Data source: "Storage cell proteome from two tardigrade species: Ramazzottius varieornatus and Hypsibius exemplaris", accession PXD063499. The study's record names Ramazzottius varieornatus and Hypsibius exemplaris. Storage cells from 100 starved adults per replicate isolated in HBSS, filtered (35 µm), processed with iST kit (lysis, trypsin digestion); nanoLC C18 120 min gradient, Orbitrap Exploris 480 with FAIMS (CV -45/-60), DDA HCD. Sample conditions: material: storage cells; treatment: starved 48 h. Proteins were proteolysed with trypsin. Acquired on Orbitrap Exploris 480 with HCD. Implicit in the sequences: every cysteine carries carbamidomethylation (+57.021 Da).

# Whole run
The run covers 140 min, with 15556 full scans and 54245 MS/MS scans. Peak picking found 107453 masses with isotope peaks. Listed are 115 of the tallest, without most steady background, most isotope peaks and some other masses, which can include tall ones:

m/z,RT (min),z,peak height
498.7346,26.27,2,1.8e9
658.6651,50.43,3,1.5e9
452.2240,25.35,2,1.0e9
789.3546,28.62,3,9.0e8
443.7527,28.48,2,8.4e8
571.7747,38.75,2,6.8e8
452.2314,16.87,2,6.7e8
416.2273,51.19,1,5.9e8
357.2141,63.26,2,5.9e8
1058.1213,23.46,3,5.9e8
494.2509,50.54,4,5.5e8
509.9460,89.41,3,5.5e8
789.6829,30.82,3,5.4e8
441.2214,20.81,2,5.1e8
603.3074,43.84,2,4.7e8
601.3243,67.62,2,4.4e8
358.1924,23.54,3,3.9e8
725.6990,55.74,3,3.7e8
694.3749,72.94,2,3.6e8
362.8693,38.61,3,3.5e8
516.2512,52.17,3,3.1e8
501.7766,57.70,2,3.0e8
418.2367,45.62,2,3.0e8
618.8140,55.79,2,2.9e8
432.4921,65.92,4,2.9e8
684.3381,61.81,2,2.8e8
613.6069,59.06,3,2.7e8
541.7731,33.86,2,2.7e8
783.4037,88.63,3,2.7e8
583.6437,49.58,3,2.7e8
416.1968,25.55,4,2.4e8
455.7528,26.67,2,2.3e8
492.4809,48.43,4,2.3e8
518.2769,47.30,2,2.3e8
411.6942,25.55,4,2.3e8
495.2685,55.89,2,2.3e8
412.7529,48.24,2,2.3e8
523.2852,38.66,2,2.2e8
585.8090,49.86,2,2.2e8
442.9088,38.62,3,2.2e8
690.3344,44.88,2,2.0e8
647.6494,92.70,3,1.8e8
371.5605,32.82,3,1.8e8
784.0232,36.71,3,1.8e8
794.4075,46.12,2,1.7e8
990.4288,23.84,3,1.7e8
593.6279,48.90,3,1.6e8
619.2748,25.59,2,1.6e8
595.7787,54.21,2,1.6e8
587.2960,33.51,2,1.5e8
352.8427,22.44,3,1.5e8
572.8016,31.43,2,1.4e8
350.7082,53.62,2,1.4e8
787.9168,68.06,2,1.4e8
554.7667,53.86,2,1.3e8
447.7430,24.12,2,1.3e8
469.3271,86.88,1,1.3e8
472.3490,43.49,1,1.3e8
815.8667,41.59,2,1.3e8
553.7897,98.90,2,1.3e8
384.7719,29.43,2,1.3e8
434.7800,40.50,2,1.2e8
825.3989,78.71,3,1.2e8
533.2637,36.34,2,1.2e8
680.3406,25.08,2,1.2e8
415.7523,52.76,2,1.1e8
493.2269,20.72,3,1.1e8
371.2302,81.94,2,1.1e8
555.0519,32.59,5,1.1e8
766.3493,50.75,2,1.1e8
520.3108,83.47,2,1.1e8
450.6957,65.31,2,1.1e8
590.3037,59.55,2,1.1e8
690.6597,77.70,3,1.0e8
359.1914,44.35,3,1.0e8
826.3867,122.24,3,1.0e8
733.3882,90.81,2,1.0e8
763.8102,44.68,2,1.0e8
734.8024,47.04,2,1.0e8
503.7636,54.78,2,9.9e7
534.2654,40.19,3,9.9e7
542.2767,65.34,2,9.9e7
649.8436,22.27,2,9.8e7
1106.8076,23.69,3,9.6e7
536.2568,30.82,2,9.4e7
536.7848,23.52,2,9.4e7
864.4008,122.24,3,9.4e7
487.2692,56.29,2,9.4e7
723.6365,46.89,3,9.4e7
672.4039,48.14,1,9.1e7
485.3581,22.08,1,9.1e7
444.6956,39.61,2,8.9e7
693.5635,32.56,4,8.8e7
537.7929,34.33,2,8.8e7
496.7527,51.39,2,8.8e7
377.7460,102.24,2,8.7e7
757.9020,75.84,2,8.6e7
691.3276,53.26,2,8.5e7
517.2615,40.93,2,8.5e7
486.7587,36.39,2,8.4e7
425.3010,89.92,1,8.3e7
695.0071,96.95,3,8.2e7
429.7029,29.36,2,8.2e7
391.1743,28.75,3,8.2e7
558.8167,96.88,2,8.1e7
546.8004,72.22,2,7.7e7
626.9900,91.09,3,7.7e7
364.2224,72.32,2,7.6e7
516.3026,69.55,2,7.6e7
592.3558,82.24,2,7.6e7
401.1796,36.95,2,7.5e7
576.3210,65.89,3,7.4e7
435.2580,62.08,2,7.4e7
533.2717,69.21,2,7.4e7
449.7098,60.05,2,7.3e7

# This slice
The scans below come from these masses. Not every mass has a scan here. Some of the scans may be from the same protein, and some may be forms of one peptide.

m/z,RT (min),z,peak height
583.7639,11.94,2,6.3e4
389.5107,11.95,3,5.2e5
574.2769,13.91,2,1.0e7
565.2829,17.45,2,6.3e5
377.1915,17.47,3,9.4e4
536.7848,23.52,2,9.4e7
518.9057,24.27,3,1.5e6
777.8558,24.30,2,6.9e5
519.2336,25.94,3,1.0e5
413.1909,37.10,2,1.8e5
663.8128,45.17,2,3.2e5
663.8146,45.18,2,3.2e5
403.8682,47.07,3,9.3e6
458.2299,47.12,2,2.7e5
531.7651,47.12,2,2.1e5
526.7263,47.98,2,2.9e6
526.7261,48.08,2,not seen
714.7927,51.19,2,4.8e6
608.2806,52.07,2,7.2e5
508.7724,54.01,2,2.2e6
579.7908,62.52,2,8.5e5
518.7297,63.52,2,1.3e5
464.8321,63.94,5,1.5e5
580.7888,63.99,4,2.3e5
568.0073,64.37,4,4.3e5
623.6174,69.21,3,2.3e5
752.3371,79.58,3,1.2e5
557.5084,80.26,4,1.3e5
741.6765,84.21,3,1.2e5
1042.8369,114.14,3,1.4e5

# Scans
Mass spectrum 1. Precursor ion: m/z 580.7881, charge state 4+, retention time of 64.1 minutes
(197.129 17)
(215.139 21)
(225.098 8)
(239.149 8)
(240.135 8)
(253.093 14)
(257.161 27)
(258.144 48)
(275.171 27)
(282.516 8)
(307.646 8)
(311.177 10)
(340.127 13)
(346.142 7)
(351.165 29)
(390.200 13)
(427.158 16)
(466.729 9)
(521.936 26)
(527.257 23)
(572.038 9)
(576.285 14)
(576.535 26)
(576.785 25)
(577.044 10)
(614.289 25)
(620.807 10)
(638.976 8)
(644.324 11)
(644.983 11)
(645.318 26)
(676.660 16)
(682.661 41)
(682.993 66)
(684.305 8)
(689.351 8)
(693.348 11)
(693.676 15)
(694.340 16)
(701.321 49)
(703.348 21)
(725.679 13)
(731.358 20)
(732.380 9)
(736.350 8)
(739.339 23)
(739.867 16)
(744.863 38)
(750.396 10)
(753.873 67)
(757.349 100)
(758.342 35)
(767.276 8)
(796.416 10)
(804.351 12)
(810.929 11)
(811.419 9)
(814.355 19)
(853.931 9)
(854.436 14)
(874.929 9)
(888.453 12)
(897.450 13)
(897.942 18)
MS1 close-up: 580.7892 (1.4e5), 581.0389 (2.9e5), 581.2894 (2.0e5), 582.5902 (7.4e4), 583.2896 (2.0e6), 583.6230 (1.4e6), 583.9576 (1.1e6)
Ions assigned: a2 at 215.139 | SH internal at 225.098 | HD internal at 253.093 | y2-H2O at 257.161 | y2-NH3 at 258.144 | y2 at 275.171 | y5 2+ at 307.646 | SHD internal at 340.127 | y6 2+ at 351.165 | y3 at 390.200 | SSHD internal at 427.158 | y13 3+ at 521.936 | y4 at 527.257 | p-H2O 4+ at 576.285 | p-NH3 4+ at 576.535 | p-NH3 4+ 13C at 576.785 | y5 at 614.289 | b10-H2O 2+ at 620.807 | b16 3+ at 644.324 | b17 3+ at 682.661 | b17 3+ 13C at 682.993 | y6-NH3 at 684.305 | y17 3+ at 693.348 | y17 3+ 13C at 693.676 | b11-H2O 2+ at 694.340 | y6 at 701.321 | b11 2+ at 703.348 | b6-H2O at 739.339 | b12-H2O 2+ at 744.863 | PTRFFT internal at 750.396 | b12 2+ at 753.873 | b6 at 757.349 | b14 2+ at 853.931 | b14 2+ 13C at 854.436 | b15 2+ at 897.450
Plausible peptides: {"EINREDPTRFFTLSSHDQK": "high, 99%"}
Source protein: Uncharacterized protein (RvY_01002-1, A0A1D1UES0)

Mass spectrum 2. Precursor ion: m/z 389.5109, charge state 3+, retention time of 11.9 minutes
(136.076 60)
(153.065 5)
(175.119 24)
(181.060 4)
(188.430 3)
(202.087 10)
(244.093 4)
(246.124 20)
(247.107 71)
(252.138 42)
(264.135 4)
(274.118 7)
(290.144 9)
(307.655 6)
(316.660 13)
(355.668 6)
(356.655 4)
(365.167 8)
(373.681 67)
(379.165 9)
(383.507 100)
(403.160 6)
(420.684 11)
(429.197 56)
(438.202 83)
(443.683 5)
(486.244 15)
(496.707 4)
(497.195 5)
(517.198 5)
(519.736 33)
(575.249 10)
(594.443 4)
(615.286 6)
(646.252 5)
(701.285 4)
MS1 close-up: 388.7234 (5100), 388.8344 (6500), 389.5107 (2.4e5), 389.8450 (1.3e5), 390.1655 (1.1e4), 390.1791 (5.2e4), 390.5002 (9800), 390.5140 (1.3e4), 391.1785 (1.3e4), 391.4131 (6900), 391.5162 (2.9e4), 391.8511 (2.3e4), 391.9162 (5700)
Ions assigned: Imm-Y at 136.076 | y1 at 175.119 | EN internal at 244.093 | y4 2+ at 252.138 | a2 at 264.135 | b2-H2O at 274.118 | y2 at 290.144 | y5-H2O 2+ at 307.655 | y5 2+ at 316.660 | y6-NH3 2+ at 365.167 | y6 2+ at 373.681 | p-H2O 3+ at 383.507 | b3-H2O at 403.160 | y7-H2O 2+ at 429.197 | y7 2+ at 438.202 | y4-NH3 at 486.244 | b8 2+ at 496.707 | y8 2+ at 519.736 | y5-NH3 at 615.286 | b5-H2O at 646.252
Plausible peptides: {"QYENEGRDR": "high, 99%"}
Source protein: Uncharacterized protein (RvY_01002-1, A0A1D1UES0)

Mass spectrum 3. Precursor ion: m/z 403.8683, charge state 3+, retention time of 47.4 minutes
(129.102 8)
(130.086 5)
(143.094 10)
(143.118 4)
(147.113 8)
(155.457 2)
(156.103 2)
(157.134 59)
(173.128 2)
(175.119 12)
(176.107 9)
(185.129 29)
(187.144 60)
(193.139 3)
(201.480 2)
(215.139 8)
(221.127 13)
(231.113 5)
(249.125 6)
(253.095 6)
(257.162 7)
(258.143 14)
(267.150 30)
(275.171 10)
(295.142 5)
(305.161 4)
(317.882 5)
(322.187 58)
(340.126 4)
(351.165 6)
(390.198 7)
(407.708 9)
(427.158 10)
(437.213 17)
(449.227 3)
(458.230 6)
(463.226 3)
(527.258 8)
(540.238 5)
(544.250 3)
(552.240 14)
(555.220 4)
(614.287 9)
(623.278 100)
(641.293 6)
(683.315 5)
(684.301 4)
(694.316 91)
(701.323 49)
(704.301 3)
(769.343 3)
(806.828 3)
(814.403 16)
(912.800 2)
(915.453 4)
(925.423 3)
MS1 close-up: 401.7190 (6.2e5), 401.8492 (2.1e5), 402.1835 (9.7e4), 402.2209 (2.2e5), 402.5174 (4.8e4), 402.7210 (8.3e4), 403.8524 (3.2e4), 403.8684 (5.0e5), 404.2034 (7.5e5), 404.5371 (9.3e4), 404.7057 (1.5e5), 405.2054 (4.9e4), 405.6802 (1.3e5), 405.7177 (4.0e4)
Against scan 1, this peptide measures about 1110.54 Da lighter. Recurring here: scan 1's y2, y3, y4, y5, y6 and y6 2+.
Ions assigned: y1-H2O at 129.102 | y1-NH3 at 130.086 | y1 at 147.113 | y2-H2O at 257.162 | y2-NH3 at 258.143 | a2 at 267.150 | y2 at 275.171 | b2 at 295.142 | SHD internal at 340.126 | y6 2+ at 351.165 | y3 at 390.198 | y7 2+ at 407.708 | SSHD internal at 427.158 | y8-H2O 2+ at 449.227 | y8 2+ at 458.230 | y4 at 527.258 | y5 at 614.287 | y6-H2O at 683.315 | y6-NH3 at 684.301 | y6 at 701.323 | y7 at 814.403 | y8 at 915.453
Plausible peptides: {"FFTLSSHDQK": "high, 99%"}
Source protein: Uncharacterized protein (RvY_01002-1, A0A1D1UES0)
Likely also present: LAADDFR (2+), giving y1 at 175.119 | b2 at 185.129 | y2 at 322.187 | y3 at 437.213 | y4 at 552.240 | y5 at 623.278 | y6 at 694.316

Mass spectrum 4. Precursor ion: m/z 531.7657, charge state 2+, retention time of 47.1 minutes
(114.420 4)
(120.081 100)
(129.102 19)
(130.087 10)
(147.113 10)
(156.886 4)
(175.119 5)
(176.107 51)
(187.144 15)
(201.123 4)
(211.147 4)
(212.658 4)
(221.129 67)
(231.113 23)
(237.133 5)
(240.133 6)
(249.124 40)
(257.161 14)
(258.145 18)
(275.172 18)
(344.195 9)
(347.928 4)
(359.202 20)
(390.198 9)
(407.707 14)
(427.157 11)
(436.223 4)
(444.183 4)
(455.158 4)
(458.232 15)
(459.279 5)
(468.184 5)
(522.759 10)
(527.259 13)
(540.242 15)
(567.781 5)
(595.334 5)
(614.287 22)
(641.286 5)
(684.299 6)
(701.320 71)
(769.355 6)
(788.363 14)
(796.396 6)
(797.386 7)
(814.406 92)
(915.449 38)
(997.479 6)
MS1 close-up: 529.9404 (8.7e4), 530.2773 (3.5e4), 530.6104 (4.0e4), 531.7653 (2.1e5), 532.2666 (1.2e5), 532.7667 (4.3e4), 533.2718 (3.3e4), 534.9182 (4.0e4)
Compared with scan 3, the neutral mass is about 147.07 Da lighter. Recurring here: scan 3's y3, y4, y5, y6, y7, y7 2+, y8 and y8 2+.
Ions assigned: Imm-F at 120.081 | y1-H2O at 129.102 | y1-NH3 at 130.087 | y1 at 147.113 | LS internal at 201.123 | a2 at 221.129 | b2-H2O at 231.113 | b2 at 249.124 | y2-H2O at 257.161 | y2-NH3 at 258.145 | y2 at 275.172 | b3-H2O at 344.195 | y3 at 390.198 | y7 2+ at 407.707 | SSHD internal at 427.157 | y8 2+ at 458.232 | SHDQ internal at 468.184 | p-H2O 2+ at 522.759 | y4 at 527.259 | y5 at 614.287 | y6-NH3 at 684.299 | y6 at 701.320 | b7 at 788.363 | y7-H2O at 796.396 | y7-NH3 at 797.386 | y7 at 814.406 | y8 at 915.449
Plausible peptides: {"FTLSSHDQK": "high, 99%"}
Source protein: Uncharacterized protein (RvY_01002-1, A0A1D1UES0)

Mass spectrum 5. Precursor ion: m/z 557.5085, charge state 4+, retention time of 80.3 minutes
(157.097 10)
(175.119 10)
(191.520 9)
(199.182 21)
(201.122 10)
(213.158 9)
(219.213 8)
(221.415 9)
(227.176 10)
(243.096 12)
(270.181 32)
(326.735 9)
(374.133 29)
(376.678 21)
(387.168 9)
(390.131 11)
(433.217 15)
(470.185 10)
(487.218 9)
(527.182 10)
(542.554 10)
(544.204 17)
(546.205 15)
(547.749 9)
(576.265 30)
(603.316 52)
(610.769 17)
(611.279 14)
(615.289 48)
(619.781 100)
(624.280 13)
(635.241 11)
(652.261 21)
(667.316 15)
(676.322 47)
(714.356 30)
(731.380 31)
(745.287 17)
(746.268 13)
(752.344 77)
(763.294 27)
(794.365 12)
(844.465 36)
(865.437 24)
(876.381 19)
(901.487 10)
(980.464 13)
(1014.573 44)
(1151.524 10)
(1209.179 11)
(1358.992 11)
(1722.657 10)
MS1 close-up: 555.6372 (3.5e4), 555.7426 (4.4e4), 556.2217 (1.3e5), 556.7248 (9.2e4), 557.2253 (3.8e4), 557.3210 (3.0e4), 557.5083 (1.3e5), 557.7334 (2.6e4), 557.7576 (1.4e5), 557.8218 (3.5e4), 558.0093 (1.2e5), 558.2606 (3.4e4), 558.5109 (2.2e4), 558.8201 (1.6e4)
Ions assigned: y1 at 175.119 | IL-CO internal at 199.182 | LS internal at 201.122 | IL internal at 227.176 | SGND internal at 374.133 | y5 2+ at 376.678 | b4-H2O at 387.168 | y6 2+ at 433.217 | y8 2+ at 547.749 | y9 2+ at 576.265 | y10-H2O 2+ at 610.769 | y10-NH3 2+ at 611.279 | y4 at 615.289 | y10 2+ at 619.781 | b6 at 635.241 | y11-H2O 2+ at 667.316 | y11 2+ at 676.322 | b7-H2O at 745.287 | b7-NH3 at 746.268 | y5 at 752.344 | b7 at 763.294 | y6 at 865.437 | b8 at 876.381 | y7 at 980.464 | y9 at 1151.524
Plausible peptides: {"IGM(+15.99)SDDQILSGNDIHSW(+3.99)YR": "fairly high, 85%"}
Source protein: Uncharacterized protein (RvY_01002-1, A0A1D1UES0)

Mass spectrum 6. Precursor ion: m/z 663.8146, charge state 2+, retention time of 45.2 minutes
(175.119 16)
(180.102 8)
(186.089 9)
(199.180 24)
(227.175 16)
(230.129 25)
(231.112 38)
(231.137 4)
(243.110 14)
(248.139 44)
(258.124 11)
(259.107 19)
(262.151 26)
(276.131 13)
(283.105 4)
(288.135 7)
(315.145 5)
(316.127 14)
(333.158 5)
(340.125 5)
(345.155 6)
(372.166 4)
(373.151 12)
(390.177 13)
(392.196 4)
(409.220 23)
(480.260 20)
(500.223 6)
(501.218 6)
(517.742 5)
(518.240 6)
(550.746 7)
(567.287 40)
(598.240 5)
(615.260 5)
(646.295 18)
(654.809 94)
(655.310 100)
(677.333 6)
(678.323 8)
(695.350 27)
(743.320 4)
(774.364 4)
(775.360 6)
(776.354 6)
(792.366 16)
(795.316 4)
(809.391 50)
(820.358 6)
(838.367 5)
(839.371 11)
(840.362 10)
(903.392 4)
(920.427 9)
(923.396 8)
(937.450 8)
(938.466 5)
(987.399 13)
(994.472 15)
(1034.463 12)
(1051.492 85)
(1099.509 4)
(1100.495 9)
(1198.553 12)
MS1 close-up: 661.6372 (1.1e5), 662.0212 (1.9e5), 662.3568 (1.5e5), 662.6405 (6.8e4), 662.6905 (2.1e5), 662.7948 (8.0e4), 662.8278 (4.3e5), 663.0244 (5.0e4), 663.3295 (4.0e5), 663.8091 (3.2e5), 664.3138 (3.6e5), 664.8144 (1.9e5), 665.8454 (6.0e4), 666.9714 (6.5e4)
Ions assigned: y1 at 175.119 | GQ internal at 186.089 | QN internal at 243.110 | a2 at 248.139 | b2-H2O at 258.124 | b2-NH3 at 259.107 | y2 at 262.151 | b2 at 276.131 | b3-H2O at 315.145 | b3-NH3 at 316.127 | b3 at 333.158 | b4-H2O at 372.166 | b4-NH3 at 373.151 | b4 at 390.177 | y3-NH3 at 392.196 | y3 at 409.220 | y4 at 480.260 | b5-H2O at 500.223 | b5-NH3 at 501.218 | y10-NH3 2+ at 517.742 | b5 at 518.240 | y5 at 567.287 | b6-NH3 at 615.260 | p-H2O 2+ at 654.809 | p-NH3 2+ at 655.310 | y6-H2O at 677.333 | y6-NH3 at 678.323 | y6 at 695.350 | b7-NH3 at 743.320 | y7-NH3 at 792.366 | y7 at 809.391 | y8-NH3 at 920.427 | y8 at 937.450 | y9 at 994.472 | y10-NH3 at 1034.463 | y10 at 1051.492 | y11 at 1198.553
Plausible peptides: {"QFGGQNQSAFSR": "high, 99%"}
Source protein: Uncharacterized protein (RvY_01002-1, A0A1D1UES0)

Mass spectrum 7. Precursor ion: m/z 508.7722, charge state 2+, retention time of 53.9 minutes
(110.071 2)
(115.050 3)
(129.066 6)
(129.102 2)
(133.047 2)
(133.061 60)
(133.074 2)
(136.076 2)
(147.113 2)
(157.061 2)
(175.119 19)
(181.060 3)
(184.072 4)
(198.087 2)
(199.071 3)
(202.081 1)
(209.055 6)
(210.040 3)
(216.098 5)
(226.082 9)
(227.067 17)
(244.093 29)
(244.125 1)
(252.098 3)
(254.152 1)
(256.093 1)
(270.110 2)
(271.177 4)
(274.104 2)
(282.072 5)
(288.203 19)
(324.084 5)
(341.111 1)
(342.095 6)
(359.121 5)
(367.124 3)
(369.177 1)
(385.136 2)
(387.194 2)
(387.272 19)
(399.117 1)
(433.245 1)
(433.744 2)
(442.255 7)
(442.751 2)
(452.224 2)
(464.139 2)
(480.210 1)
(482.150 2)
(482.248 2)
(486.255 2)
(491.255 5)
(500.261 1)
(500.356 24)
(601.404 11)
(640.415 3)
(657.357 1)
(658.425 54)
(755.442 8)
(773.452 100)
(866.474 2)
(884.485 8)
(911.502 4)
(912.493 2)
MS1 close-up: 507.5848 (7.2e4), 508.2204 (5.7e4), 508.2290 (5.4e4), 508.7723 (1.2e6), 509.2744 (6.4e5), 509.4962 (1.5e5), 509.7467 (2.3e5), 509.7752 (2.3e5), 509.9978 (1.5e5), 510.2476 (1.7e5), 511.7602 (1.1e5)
Ions assigned: y1 at 175.119 | a2 at 216.098 | b2-H2O at 226.082 | b2-NH3 at 227.067 | b2 at 244.093 | DGT-H2O internal at 256.093 | y2-NH3 at 271.177 | DGT internal at 274.104 | y2 at 288.203 | b3-H2O at 341.111 | b3-NH3 at 342.095 | b3 at 359.121 | y3 at 387.272 | b4-NH3 at 399.117 | y8-H2O 2+ at 442.255 | p-NH3 2+ at 500.261 | y4 at 500.356 | y5 at 601.404 | y6-H2O at 640.415 | y6 at 658.425 | y7-H2O at 755.442 | y7 at 773.452 | y8-NH3 at 884.485
Plausible peptides: {"DQDGTLVIR": "high, 99%"}
Source protein: Uncharacterized protein (RvY_01002-1, A0A1D1UES0)

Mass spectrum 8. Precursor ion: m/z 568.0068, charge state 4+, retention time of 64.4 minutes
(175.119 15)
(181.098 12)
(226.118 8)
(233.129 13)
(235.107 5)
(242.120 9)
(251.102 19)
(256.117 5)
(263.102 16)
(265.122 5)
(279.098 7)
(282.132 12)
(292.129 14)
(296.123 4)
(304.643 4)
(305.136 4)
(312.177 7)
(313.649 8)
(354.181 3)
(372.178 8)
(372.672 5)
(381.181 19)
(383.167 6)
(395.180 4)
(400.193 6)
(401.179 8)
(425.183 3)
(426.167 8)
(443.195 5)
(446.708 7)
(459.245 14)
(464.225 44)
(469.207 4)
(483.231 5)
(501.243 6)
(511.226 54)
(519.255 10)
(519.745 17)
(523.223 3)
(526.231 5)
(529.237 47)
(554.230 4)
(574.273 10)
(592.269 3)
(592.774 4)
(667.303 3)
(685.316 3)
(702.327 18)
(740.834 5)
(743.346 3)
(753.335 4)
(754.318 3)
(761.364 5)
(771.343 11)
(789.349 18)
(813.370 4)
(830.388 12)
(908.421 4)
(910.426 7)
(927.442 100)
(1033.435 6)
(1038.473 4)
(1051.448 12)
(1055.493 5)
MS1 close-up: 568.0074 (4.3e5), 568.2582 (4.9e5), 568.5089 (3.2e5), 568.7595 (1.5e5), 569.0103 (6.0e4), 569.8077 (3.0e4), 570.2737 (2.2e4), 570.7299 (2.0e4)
Ions assigned: y1 at 175.119 | QP internal at 226.118 | FD-CO internal at 235.107 | DY-CO internal at 251.102 | b4-H2O 2+ at 256.117 | FD internal at 263.102 | b4 2+ at 265.122 | DY internal at 279.098 | YQ internal at 292.129 | b5-H2O 2+ at 304.643 | b5-NH3 2+ at 305.136 | y2 at 312.177 | b5 2+ at 313.649 | b3-H2O at 383.167 | b6 2+ at 395.180 | DRQ internal at 400.193 | b3 at 401.179 | YFD internal at 426.167 | y3 at 459.245 | y7 2+ at 464.225 | PQQD internal at 469.207 | a4 at 501.243 | b4-H2O at 511.226 | y8-H2O 2+ at 519.255 | y8-NH3 2+ at 519.745 | b8 2+ at 526.231 | b4 at 529.237 | y4 at 574.273 | y10 2+ at 667.303 | y5 at 702.327 | y11 2+ at 740.834 | PQQDFH internal at 753.335 | b6-H2O at 771.343 | b6 at 789.349 | y6-NH3 at 813.370 | y6 at 830.388 | y7-NH3 at 910.426 | y7 at 927.442 | b8-H2O at 1033.435 | y8-NH3 at 1038.473 | b8 at 1051.448 | y8 at 1055.493
Plausible peptides: {"EDRQPYFDYQPQQDFHR": "high, 99%"}
Source protein: Uncharacterized protein (RvY_01002-1, A0A1D1UES0)

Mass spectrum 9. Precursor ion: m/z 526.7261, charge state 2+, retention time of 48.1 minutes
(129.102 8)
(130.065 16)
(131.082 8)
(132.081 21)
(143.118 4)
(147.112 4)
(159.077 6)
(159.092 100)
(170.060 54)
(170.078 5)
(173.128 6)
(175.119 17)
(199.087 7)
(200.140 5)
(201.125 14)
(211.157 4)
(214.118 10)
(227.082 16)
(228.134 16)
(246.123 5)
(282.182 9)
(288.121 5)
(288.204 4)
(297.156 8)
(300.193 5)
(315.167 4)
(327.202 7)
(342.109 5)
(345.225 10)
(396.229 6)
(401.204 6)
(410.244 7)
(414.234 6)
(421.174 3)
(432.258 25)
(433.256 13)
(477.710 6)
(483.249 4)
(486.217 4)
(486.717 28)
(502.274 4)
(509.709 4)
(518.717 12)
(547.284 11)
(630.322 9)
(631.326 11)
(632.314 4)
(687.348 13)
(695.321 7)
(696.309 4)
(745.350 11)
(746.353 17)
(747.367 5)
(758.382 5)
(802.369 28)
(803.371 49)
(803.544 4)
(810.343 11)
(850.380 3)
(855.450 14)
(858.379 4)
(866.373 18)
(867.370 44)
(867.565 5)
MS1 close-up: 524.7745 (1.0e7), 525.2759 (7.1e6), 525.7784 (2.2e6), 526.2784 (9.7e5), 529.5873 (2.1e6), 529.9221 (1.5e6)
Ions assigned: Imm-W at 159.092 | y1 at 175.119 | y2 at 288.204 | y3 at 345.225 | y4 at 432.258 | y5 at 547.284 | y6-CH4SO at 630.322 | y7-CH4SO at 745.350 | y8-CH4SO at 802.369 | y8 at 866.373
Plausible peptides: {"WGDM(+15.99)DSGLR": "high, 99%"}
Source protein: Uncharacterized protein (RvY_01002-1, A0A1D1UES0)

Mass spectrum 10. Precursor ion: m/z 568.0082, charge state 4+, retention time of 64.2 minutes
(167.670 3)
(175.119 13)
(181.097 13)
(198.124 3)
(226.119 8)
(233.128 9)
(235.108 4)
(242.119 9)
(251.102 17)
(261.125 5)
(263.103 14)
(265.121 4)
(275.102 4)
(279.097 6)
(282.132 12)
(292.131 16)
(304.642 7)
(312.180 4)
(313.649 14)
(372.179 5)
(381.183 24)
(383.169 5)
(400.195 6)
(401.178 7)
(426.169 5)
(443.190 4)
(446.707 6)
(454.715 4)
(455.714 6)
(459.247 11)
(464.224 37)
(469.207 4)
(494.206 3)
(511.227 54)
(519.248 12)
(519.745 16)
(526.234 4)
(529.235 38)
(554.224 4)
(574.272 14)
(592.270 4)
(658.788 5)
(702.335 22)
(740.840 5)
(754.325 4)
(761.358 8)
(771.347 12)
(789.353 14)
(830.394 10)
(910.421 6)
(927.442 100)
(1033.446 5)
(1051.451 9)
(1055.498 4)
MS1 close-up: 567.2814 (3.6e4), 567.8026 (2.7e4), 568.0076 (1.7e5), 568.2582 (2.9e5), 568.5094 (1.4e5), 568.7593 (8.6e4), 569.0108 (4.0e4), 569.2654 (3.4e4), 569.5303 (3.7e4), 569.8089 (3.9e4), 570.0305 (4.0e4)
Same precursor as scan 8 and at about the same time. The peaks in common include that scan's y3, y4, y5, y6, y7, y7 2+, y8 and y11 2+.
Ions assigned: y1 at 175.119 | QP-CO internal at 198.124 | QP internal at 226.119 | PY-CO internal at 233.128 | FD-CO internal at 235.108 | DY-CO internal at 251.102 | PY internal at 261.125 | FD internal at 263.103 | b4 2+ at 265.121 | DY internal at 279.097 | YQ internal at 292.131 | b5-H2O 2+ at 304.642 | y2 at 312.180 | b5 2+ at 313.649 | b3-H2O at 383.169 | DRQ internal at 400.195 | b3 at 401.178 | YFD internal at 426.169 | y7-NH3 2+ at 455.714 | y3 at 459.247 | y7 2+ at 464.224 | PQQD internal at 469.207 | b4-H2O at 511.227 | y8-H2O 2+ at 519.248 | y8-NH3 2+ at 519.745 | b8 2+ at 526.234 | b4 at 529.235 | FDYQ internal at 554.224 | y4 at 574.272 | y10-NH3 2+ at 658.788 | y5 at 702.335 | y11 2+ at 740.840 | a6 at 761.358 | b6-H2O at 771.347 | b6 at 789.353 | y6 at 830.394 | y7-NH3 at 910.421 | y7 at 927.442 | b8-H2O at 1033.446 | b8 at 1051.451 | y8 at 1055.498
Plausible peptides: {"EDRQPYFDYQPQQDFHR": "high, 99%"}
Source protein: Uncharacterized protein (RvY_01002-1, A0A1D1UES0)

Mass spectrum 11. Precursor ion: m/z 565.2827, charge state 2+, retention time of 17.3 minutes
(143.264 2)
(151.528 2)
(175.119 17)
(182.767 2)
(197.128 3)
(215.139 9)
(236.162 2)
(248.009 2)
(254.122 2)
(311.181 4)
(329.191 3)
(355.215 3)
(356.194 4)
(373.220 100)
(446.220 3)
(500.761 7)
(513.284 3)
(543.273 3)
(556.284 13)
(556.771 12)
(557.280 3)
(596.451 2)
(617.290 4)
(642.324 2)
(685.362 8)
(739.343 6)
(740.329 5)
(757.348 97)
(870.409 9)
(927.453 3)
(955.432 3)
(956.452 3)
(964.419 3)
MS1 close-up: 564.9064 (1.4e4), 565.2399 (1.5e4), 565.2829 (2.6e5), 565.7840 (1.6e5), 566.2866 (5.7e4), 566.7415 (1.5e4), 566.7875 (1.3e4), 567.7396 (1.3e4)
Ions assigned: y1 at 175.119 | a2 at 215.139 | y3-NH3 at 356.194 | y3 at 373.220 | y8 2+ at 500.761 | b4 at 513.284 | p-H2O 2+ at 556.284 | p-NH3 2+ at 556.771 | y5 at 617.290 | b5 at 642.324 | b6-H2O at 739.343 | b6-NH3 at 740.329 | b6 at 757.348 | y7-NH3 at 870.409
Plausible peptides: {"EINREDPTR": "high, 99%"}
Source protein: Uncharacterized protein (RvY_01002-1, A0A1D1UES0)

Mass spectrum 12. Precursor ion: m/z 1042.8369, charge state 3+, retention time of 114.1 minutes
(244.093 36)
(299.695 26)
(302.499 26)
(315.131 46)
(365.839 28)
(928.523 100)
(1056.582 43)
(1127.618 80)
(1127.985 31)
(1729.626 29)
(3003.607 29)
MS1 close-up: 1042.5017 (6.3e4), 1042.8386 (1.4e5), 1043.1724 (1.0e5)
Ions assigned: b2 at 244.093 | b3 at 315.131 | y9 at 928.523 | y10 at 1056.582 | y11 at 1127.618
Plausible peptides: {"QDAFPGLTNYNTSGFQQEAQGGGLLNEIR as its M+1 isotope": "low, 60%"}
Source protein: Uncharacterized protein (RvY_01002-1, A0A1D1UES0), if the peptide is right

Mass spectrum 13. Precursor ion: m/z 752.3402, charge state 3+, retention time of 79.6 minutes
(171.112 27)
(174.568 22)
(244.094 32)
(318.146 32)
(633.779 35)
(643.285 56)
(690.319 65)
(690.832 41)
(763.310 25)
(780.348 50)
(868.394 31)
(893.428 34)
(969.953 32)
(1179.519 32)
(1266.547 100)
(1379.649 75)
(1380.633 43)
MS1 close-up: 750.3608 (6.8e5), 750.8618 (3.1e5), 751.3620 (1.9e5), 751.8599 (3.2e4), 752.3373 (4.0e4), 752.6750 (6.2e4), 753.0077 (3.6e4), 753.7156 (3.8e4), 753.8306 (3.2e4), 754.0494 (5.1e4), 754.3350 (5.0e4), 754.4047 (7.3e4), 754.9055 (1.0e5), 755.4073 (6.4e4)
Against scan 5, this peptide measures about 27.99 Da heavier. Shifted by that mass, divided by the ion's charge: that scan's y4 to 643.285, y5 to 780.348, y6 to 893.428, y9 to 1179.519, y10 2+ to 633.779.
Ions assigned: b2 at 171.112 | DQ internal at 244.094 | b3 at 318.146 | y10 2+ at 633.779 | y4 at 643.285 | y11 2+ at 690.319 | y5-NH3 at 763.310 | y5 at 780.348 | y14 2+ at 868.394 | y6 at 893.428 | y9 at 1179.519 | y10 at 1266.547 | y11 at 1379.649
Plausible peptides: {"IGM(+15.99)SDDQILSGNDIHSW(+31.99)YR": "fairly high, 85%"}
Source protein: Uncharacterized protein (RvY_01002-1, A0A1D1UES0)

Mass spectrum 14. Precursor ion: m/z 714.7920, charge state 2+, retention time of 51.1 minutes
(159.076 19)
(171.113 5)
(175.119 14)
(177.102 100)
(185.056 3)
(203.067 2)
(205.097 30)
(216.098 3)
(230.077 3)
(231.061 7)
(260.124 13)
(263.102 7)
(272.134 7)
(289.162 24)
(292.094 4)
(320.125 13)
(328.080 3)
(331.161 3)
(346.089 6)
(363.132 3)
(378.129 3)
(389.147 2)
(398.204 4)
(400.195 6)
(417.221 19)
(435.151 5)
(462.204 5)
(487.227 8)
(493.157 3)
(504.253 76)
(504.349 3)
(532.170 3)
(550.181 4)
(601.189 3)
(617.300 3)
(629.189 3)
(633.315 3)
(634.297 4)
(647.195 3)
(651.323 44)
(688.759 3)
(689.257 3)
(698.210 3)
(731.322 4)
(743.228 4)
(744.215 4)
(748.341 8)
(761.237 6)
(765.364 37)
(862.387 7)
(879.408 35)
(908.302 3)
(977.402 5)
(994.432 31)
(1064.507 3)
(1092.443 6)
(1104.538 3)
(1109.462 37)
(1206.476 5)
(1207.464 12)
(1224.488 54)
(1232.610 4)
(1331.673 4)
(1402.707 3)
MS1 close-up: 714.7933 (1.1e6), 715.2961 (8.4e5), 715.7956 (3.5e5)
Ions assigned: y1 at 175.119 | a2 at 177.102 | DD-CO internal at 203.067 | b2 at 205.097 | SQ internal at 216.098 | DN internal at 230.077 | DD internal at 231.061 | FD internal at 263.102 | y2-NH3 at 272.134 | y2 at 289.162 | b3 at 320.125 | DDD internal at 346.089 | FDD internal at 378.129 | y3-NH3 at 400.195 | y3 at 417.221 | b4 at 435.151 | y4-NH3 at 487.227 | FDDD internal at 493.157 | y4 at 504.253 | b5-H2O at 532.170 | b5 at 550.181 | y5-H2O at 633.315 | y5-NH3 at 634.297 | b6-NH3 at 647.195 | y5 at 651.323 | y6-NH3 at 748.341 | b7-NH3 at 761.237 | y6 at 765.364 | y7-NH3 at 862.387 | y7 at 879.408 | b8-NH3 at 908.302 | y8-NH3 at 977.402 | y8 at 994.432 | y9-NH3 at 1092.443 | y9 at 1109.462 | y10-H2O at 1206.476 | y10-NH3 at 1207.464 | y10 at 1224.488
Plausible peptides: {"GFDDDNNFSQNR": "high, 99%"}
Source protein: Uncharacterized protein (RvY_01002-1, A0A1D1UES0)

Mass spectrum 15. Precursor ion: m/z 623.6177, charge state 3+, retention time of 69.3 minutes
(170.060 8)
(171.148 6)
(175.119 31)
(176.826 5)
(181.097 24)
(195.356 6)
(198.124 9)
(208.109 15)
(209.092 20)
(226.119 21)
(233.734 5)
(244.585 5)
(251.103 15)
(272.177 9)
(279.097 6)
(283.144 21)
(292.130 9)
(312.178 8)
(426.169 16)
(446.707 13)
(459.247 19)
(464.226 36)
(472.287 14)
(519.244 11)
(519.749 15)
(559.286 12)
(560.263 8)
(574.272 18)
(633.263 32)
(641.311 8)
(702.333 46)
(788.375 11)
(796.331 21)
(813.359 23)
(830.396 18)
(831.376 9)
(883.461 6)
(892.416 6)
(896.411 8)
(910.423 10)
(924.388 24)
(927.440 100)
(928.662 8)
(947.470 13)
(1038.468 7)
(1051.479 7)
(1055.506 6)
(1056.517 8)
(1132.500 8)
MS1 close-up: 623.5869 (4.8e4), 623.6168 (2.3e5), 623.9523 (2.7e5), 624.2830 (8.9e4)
Compared with scan 8, this peptide measures about 400.17 Da lighter. The peaks in common include that scan's y2, y3, y4, y5, y6, y7, y7 2+ and y8.
Ions assigned: y1 at 175.119 | a2 at 198.124 | b2-H2O at 208.109 | b2-NH3 at 209.092 | b2 at 226.119 | DY-CO internal at 251.103 | DY internal at 279.097 | YQ internal at 292.130 | y2 at 312.178 | YFD internal at 426.169 | y3 at 459.247 | y7 2+ at 464.226 | y4 at 574.272 | b5-H2O at 633.263 | y5 at 702.333 | b6-H2O at 796.331 | y6-NH3 at 813.359 | y6 at 830.396 | y7-NH3 at 910.423 | b7-H2O at 924.388 | y7 at 927.440 | y8-NH3 at 1038.468 | y8 at 1055.506 | y8 13C at 1056.517
Plausible peptides: {"QPYFDYQPQQDFHR": "high, 99%"}
Source protein: Uncharacterized protein (RvY_01002-1, A0A1D1UES0)

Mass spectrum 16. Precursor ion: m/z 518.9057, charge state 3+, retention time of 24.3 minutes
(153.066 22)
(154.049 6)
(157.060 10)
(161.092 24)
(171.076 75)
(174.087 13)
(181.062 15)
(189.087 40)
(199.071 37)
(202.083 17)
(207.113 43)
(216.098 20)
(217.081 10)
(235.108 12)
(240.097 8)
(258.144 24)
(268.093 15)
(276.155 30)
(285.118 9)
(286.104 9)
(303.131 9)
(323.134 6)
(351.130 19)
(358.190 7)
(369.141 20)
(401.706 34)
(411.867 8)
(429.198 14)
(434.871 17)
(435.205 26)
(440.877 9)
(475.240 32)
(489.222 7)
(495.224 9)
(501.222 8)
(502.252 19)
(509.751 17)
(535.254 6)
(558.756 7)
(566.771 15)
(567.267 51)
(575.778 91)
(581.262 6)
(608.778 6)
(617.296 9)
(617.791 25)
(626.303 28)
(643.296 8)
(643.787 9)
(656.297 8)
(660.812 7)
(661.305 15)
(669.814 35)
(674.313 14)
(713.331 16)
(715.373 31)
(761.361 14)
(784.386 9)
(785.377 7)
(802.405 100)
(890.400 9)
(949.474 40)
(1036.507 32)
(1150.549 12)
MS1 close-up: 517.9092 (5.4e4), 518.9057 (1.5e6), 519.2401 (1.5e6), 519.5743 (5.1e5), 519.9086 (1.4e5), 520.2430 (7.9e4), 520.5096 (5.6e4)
Ions assigned: NS-CO internal at 174.087 | a2 at 189.087 | b2-H2O at 199.071 | NS internal at 202.083 | SF-CO internal at 207.113 | TN internal at 216.098 | b2 at 217.081 | SF internal at 235.108 | y2-H2O at 258.144 | y2 at 276.155 | STN-H2O internal at 285.118 | b3-H2O at 286.104 | STN internal at 303.131 | y6 2+ at 358.190 | y7 2+ at 401.706 | y8 2+ at 475.240 | y4 at 502.252 | y9-H2O 2+ at 509.751 | y10-H2O 2+ at 566.771 | y10-NH3 2+ at 567.267 | y10 2+ at 575.778 | y11-H2O 2+ at 617.296 | y11-NH3 2+ at 617.791 | y11 2+ at 626.303 | y12-H2O 2+ at 660.812 | y12-NH3 2+ at 661.305 | y12 2+ at 669.814 | y13 2+ at 713.331 | y6 at 715.373 | y7-NH3 at 785.377 | y7 at 802.405 | y8 at 949.474 | y9 at 1036.507 | y10 at 1150.549
Plausible peptides: {"ESSTNSFSGRPEEK": "high, 99%"}
Source protein: Uncharacterized protein (RvY_01002-1, A0A1D1UES0)

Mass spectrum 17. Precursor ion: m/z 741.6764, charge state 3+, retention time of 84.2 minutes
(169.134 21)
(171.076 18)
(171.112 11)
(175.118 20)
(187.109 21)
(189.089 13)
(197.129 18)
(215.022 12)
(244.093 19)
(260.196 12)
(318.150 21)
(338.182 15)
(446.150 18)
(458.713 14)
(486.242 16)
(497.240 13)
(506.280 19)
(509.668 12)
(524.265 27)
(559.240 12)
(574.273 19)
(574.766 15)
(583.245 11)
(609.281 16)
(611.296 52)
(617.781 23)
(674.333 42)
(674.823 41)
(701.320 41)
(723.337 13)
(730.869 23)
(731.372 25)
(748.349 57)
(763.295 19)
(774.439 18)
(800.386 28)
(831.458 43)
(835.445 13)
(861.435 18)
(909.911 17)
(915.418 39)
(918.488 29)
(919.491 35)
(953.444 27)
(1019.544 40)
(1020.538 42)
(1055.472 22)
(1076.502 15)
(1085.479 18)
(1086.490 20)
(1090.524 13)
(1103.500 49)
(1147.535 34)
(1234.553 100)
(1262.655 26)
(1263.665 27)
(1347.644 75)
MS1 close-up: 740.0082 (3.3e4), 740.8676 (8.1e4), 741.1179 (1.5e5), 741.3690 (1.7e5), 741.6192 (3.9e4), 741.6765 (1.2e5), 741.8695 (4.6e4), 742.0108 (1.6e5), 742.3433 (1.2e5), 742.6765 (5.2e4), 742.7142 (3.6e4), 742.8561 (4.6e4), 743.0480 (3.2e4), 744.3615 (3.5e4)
Compared with scan 5, this peptide measures about 4.00 Da lighter. The peaks in common include that scan's b7 and y1. Shifted by that mass, divided by the ion's charge: that scan's y4 to 611.296, y5 to 748.349, y6 to 861.435, y9 to 1147.535, y9 2+ to 574.273.
Ions assigned: b2 at 171.112 | y1 at 175.118 | DQ internal at 244.093 | b3 at 318.150 | y2 at 338.182 | SDDQ internal at 446.150 | y3 at 524.265 | y9 2+ at 574.273 | y10-NH3 2+ at 609.281 | y4 at 611.296 | y10 2+ at 617.781 | y11 2+ at 674.333 | y12 2+ at 730.869 | y12 2+ 13C at 731.372 | y5 at 748.349 | b7 at 763.295 | y6 at 861.435 | y15 2+ at 909.911 | y16 2+ at 953.444 | y18 2+ at 1055.472 | b10 at 1076.502 | y8 at 1090.524 | y9 at 1147.535 | y10 at 1234.553 | y11 at 1347.644
Plausible peptides: {"IGM(+15.99)SDDQILSGNDIHSWYR": "high, 99%"}
Source protein: Uncharacterized protein (RvY_01002-1, A0A1D1UES0)

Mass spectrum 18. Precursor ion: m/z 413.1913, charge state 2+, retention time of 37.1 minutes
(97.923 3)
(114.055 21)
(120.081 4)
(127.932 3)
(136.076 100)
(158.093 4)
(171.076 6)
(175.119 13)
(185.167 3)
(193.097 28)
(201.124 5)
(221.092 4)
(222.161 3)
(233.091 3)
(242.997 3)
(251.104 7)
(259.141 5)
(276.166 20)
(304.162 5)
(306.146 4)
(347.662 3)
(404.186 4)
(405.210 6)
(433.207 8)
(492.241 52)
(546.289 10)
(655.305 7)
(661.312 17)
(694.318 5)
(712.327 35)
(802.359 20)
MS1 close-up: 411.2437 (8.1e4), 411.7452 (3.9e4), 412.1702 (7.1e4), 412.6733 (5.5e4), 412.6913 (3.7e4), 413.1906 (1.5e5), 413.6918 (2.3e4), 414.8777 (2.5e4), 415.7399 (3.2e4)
Ions assigned: b1 at 114.055 | Imm-Y at 136.076 | y1-NH3 at 158.093 | b2 at 171.076 | y1 at 175.119 | GY-CO internal at 193.097 | GY internal at 221.092 | YS-H2O internal at 233.091 | YS internal at 251.104 | y2-NH3 at 259.141 | y2 at 276.166 | a3 at 306.146 | y6-H2O 2+ at 347.662 | p-H2O 2+ at 404.186 | y3 at 405.210 | y4 at 492.241 | y5 at 655.305 | y6-H2O at 694.318 | y6 at 712.327
Plausible peptides: {"(+42.01)-AGYSETR": "high, 99%"}
Source protein: Uncharacterized protein (RvY_01002-1, A0A1D1UES0)

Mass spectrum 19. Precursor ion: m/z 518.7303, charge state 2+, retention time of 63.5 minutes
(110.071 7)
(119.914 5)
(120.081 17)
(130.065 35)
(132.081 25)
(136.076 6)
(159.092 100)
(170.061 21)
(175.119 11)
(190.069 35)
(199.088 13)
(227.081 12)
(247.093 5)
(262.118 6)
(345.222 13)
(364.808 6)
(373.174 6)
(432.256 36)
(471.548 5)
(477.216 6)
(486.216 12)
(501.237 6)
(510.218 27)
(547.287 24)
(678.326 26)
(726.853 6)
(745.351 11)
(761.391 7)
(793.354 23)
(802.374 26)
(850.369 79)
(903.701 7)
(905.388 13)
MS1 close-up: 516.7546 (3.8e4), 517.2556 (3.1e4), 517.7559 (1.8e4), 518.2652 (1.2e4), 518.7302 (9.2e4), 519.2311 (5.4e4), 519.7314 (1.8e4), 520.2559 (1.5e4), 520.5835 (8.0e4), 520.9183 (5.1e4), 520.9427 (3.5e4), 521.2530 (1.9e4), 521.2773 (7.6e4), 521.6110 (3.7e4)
Relative to scan 9, the neutral mass is about 15.99 Da lighter. Shared peaks include that scan's y1, y3, y4 and y5. Moved by the same mass: scan 9's y8 to 850.369.
Ions assigned: Imm-W at 159.092 | y1 at 175.119 | y3 at 345.222 | DSGL internal at 373.174 | y4 at 432.256 | p-NH3 2+ at 510.218 | y5 at 547.287 | y6 at 678.326 | y7 at 793.354 | y8 at 850.369
Plausible peptides: {"WGDMDSGLR": "high, 99%"}
Source protein: Uncharacterized protein (RvY_01002-1, A0A1D1UES0)

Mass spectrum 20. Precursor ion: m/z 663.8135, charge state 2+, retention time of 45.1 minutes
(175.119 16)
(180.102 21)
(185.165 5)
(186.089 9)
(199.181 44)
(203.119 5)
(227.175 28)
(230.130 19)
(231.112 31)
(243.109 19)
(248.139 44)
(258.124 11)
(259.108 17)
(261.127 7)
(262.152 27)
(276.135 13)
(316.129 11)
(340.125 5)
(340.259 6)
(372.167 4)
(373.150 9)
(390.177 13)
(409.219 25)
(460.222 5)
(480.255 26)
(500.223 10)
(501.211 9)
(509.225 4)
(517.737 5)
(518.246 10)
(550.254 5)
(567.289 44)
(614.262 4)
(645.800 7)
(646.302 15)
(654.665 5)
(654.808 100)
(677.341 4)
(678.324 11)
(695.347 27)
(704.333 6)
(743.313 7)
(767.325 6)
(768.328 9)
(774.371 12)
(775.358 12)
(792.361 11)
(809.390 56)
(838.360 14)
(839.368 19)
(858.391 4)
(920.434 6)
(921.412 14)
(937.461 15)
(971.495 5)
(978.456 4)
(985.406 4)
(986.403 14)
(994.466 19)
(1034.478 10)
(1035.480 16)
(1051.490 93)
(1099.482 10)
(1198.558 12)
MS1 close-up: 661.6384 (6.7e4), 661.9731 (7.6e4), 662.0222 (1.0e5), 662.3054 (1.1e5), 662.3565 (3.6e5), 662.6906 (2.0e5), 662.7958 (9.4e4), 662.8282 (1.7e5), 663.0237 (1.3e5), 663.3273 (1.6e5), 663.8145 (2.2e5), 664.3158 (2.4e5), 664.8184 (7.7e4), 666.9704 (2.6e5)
The same precursor as scan 6 and at about the same time. Recurring here: scan 6's y3, y4, y5, y6, y7, y9, y10 and y11.
Ions assigned: y1 at 175.119 | GQ internal at 186.089 | QN internal at 243.109 | a2 at 248.139 | b2-H2O at 258.124 | b2-NH3 at 259.108 | y2 at 262.152 | b2 at 276.135 | b3-NH3 at 316.129 | b4-H2O at 372.167 | b4-NH3 at 373.150 | b4 at 390.177 | y3 at 409.219 | y8-H2O 2+ at 460.222 | y4 at 480.255 | b5-H2O at 500.223 | b5-NH3 at 501.211 | y10-NH3 2+ at 517.737 | y5 at 567.289 | b6-H2O at 614.262 | p-H2O 2+ at 654.808 | y6-H2O at 677.341 | y6-NH3 at 678.324 | y6 at 695.347 | b7-NH3 at 743.313 | y7-NH3 at 792.361 | y7 at 809.390 | y9 at 994.466 | y10 at 1051.490 | y11 at 1198.558
Plausible peptides: {"QFGGQNQSAFSR": "high, 99%"}
Source protein: Uncharacterized protein (RvY_01002-1, A0A1D1UES0)

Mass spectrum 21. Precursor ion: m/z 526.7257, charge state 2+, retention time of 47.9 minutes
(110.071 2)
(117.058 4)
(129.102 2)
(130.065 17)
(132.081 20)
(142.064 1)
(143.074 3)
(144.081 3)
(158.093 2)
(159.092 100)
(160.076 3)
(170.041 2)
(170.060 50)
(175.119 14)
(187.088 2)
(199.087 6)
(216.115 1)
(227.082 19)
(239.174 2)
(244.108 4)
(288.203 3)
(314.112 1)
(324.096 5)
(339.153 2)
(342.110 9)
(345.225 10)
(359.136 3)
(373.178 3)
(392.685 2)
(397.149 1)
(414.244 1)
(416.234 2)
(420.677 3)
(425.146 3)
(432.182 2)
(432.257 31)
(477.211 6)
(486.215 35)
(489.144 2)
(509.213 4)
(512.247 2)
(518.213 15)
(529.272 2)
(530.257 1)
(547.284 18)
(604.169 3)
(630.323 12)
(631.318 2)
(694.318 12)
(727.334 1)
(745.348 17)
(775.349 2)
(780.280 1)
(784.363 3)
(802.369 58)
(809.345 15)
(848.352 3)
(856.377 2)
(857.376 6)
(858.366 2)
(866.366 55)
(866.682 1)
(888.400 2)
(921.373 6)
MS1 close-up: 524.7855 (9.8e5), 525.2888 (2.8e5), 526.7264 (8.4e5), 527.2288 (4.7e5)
Same precursor as scan 9 and at about the same time. Recurring here: that scan's y1, y2, y3, y4, y5 and y8.
Ions assigned: y1-NH3 at 158.093 | Imm-W at 159.092 | y1 at 175.119 | a2 at 216.115 | b2 at 244.108 | y2 at 288.203 | y6-NH3 2+ at 339.153 | y3 at 345.225 | b3 at 359.136 | y4-H2O at 414.244 | y4 at 432.257 | p-NH3 2+ at 518.213 | y5-H2O at 529.272 | y5-NH3 at 530.257 | y5 at 547.284 | y6-CH4SO at 630.323 | y6 at 694.318 | y7-CH4SO at 745.348 | y8-CH4SO at 802.369 | y7 at 809.345 | y8-H2O at 848.352 | y8 at 866.366
Plausible peptides: {"WGDM(+15.99)DSGLR": "high, 99%"}
Source protein: Uncharacterized protein (RvY_01002-1, A0A1D1UES0)

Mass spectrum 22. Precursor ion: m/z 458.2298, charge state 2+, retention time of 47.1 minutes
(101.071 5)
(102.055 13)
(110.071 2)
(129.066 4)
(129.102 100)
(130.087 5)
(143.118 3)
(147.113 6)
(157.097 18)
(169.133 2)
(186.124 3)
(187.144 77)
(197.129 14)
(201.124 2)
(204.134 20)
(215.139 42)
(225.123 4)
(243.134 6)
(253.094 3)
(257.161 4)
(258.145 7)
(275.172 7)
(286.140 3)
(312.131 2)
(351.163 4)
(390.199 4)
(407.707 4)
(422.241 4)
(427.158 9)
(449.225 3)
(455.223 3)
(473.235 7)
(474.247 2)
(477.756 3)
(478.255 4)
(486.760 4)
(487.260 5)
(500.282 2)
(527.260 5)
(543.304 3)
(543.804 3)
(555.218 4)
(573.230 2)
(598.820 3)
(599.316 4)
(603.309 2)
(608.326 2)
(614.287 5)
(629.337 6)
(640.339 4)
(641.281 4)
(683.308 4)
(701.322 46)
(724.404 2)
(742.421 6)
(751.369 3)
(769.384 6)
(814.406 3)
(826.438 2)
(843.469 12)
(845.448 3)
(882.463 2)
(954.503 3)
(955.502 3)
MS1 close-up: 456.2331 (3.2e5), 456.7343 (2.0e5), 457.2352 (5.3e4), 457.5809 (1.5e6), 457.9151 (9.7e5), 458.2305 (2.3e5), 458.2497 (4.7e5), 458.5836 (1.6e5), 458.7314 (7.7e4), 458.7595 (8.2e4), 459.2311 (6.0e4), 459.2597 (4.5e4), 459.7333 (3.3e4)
Compared with scan 4, the neutral mass is about 147.07 Da lighter. The two peak together, so the shorter may have broken off the longer in the ion source. Shared peaks include that scan's y1, y2, y3, y4, y5, y6, y7 and y7 2+.
Ions assigned: Imm-Q at 101.071 | Imm-H at 110.071 | y1-H2O at 129.102 | y1-NH3 at 130.087 | y1 at 147.113 | a2 at 187.144 | b2-H2O at 197.129 | LS internal at 201.124 | b2 at 215.139 | HD internal at 253.094 | y2-H2O at 257.161 | y2-NH3 at 258.145 | y2 at 275.172 | SSH internal at 312.131 | y6 2+ at 351.163 | y3 at 390.199 | y7 2+ at 407.707 | SSHD internal at 427.158 | p-H2O 2+ at 449.225 | y4 at 527.260 | y5 at 614.287 | y6-H2O at 683.308 | y6 at 701.322 | y7 at 814.406
Plausible peptides: {"TLSSHDQK": "high, 99%"}
Source protein: Uncharacterized protein (RvY_01002-1, A0A1D1UES0)

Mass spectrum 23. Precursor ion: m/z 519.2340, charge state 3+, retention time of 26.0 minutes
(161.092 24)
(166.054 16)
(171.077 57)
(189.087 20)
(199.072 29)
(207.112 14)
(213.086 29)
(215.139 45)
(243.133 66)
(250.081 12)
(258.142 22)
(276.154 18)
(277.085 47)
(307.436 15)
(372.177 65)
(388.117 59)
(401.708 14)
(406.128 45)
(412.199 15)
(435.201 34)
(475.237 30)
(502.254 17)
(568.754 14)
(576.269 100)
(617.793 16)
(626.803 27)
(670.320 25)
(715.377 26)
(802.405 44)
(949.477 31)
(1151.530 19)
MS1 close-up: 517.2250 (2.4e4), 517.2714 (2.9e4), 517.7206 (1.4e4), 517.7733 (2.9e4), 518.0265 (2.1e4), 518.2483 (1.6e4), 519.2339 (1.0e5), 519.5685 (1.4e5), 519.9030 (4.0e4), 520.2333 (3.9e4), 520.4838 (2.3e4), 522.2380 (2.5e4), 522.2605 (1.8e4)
Against scan 16, this peptide measures about 0.98 Da heavier. Shared peaks include that scan's y2, y4, y6, y7, y7 2+, y8 and y8 2+. Moved by the same mass, divided by the ion's charge: that scan's y10 to 1151.530, y10 2+ to 576.269, y11 2+ to 626.803, y12 2+ to 670.320.
Ions assigned: a2 at 189.087 | b2-H2O at 199.072 | y2-H2O at 258.142 | y2 at 276.154 | y7 2+ at 401.708 | y8 2+ at 475.237 | y4 at 502.254 | y10 2+ at 576.269 | y11-H2O 2+ at 617.793 | y11 2+ at 626.803 | y12 2+ at 670.320 | y6 at 715.377 | y7 at 802.405 | y8 at 949.477 | y10 at 1151.530
Plausible peptides: {"ESSTN(+0.98)SFSGRPEEK": "fairly high, 95%"}
Source protein: Uncharacterized protein (RvY_01002-1, A0A1D1UES0)

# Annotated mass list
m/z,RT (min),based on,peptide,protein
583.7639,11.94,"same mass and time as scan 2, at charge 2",QYENEGRDR,Uncharacterized protein (A0A1D1UES0)
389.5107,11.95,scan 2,QYENEGRDR,Uncharacterized protein (A0A1D1UES0)
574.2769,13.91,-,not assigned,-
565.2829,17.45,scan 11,EINREDPTR,Uncharacterized protein (A0A1D1UES0)
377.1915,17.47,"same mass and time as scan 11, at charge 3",EINREDPTR,Uncharacterized protein (A0A1D1UES0)
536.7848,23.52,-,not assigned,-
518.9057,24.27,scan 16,ESSTNSFSGRPEEK,Uncharacterized protein (A0A1D1UES0)
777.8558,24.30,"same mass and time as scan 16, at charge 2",ESSTNSFSGRPEEK,Uncharacterized protein (A0A1D1UES0)
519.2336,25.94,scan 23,ESSTN(+0.98)SFSGRPEEK,Uncharacterized protein (A0A1D1UES0)
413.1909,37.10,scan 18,(+42.01)-AGYSETR,Uncharacterized protein (A0A1D1UES0)
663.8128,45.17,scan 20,QFGGQNQSAFSR,Uncharacterized protein (A0A1D1UES0)
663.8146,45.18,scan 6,QFGGQNQSAFSR,Uncharacterized protein (A0A1D1UES0)
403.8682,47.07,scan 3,FFTLSSHDQK,Uncharacterized protein (A0A1D1UES0)
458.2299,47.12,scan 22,TLSSHDQK,Uncharacterized protein (A0A1D1UES0)
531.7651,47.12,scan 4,FTLSSHDQK,Uncharacterized protein (A0A1D1UES0)
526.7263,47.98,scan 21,WGDM(+15.99)DSGLR,Uncharacterized protein (A0A1D1UES0)
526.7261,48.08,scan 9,WGDM(+15.99)DSGLR,Uncharacterized protein (A0A1D1UES0)
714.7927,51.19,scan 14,GFDDDNNFSQNR,Uncharacterized protein (A0A1D1UES0)
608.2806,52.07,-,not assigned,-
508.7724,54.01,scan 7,DQDGTLVIR,Uncharacterized protein (A0A1D1UES0)
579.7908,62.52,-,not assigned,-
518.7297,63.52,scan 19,WGDMDSGLR,Uncharacterized protein (A0A1D1UES0)
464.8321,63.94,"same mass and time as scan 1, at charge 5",EINREDPTRFFTLSSHDQK,Uncharacterized protein (A0A1D1UES0)
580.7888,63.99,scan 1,EINREDPTRFFTLSSHDQK,Uncharacterized protein (A0A1D1UES0)
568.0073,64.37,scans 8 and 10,EDRQPYFDYQPQQDFHR,Uncharacterized protein (A0A1D1UES0)
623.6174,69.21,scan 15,QPYFDYQPQQDFHR,Uncharacterized protein (A0A1D1UES0)
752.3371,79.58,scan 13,IGM(+15.99)SDDQILSGNDIHSW(+31.99)YR,Uncharacterized protein (A0A1D1UES0)
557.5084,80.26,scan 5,IGM(+15.99)SDDQILSGNDIHSW(+3.99)YR,Uncharacterized protein (A0A1D1UES0)
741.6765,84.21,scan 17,IGM(+15.99)SDDQILSGNDIHSWYR,Uncharacterized protein (A0A1D1UES0)
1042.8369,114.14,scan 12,QDAFPGLTNYNTSGFQQEAQGGGLLNEIR as its M+1 isotope (uncertain),"Uncharacterized protein (A0A1D1UES0), if the peptide is right"

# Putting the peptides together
- Scans 1, 2, 3, 4, 5, 6, 7, 8, 9, 10, 11, 13, 14, 15, 16, 17, 18, 19, 20, 21, 22 and 23: 15 peptides of Uncharacterized protein (RvY_01002-1, A0A1D1UES0). These scans cover residues 2-39, 42-60, 89-111, 126-142, 182-202 and 208-216 of its 1037 residues. Scan 12 may belong here too.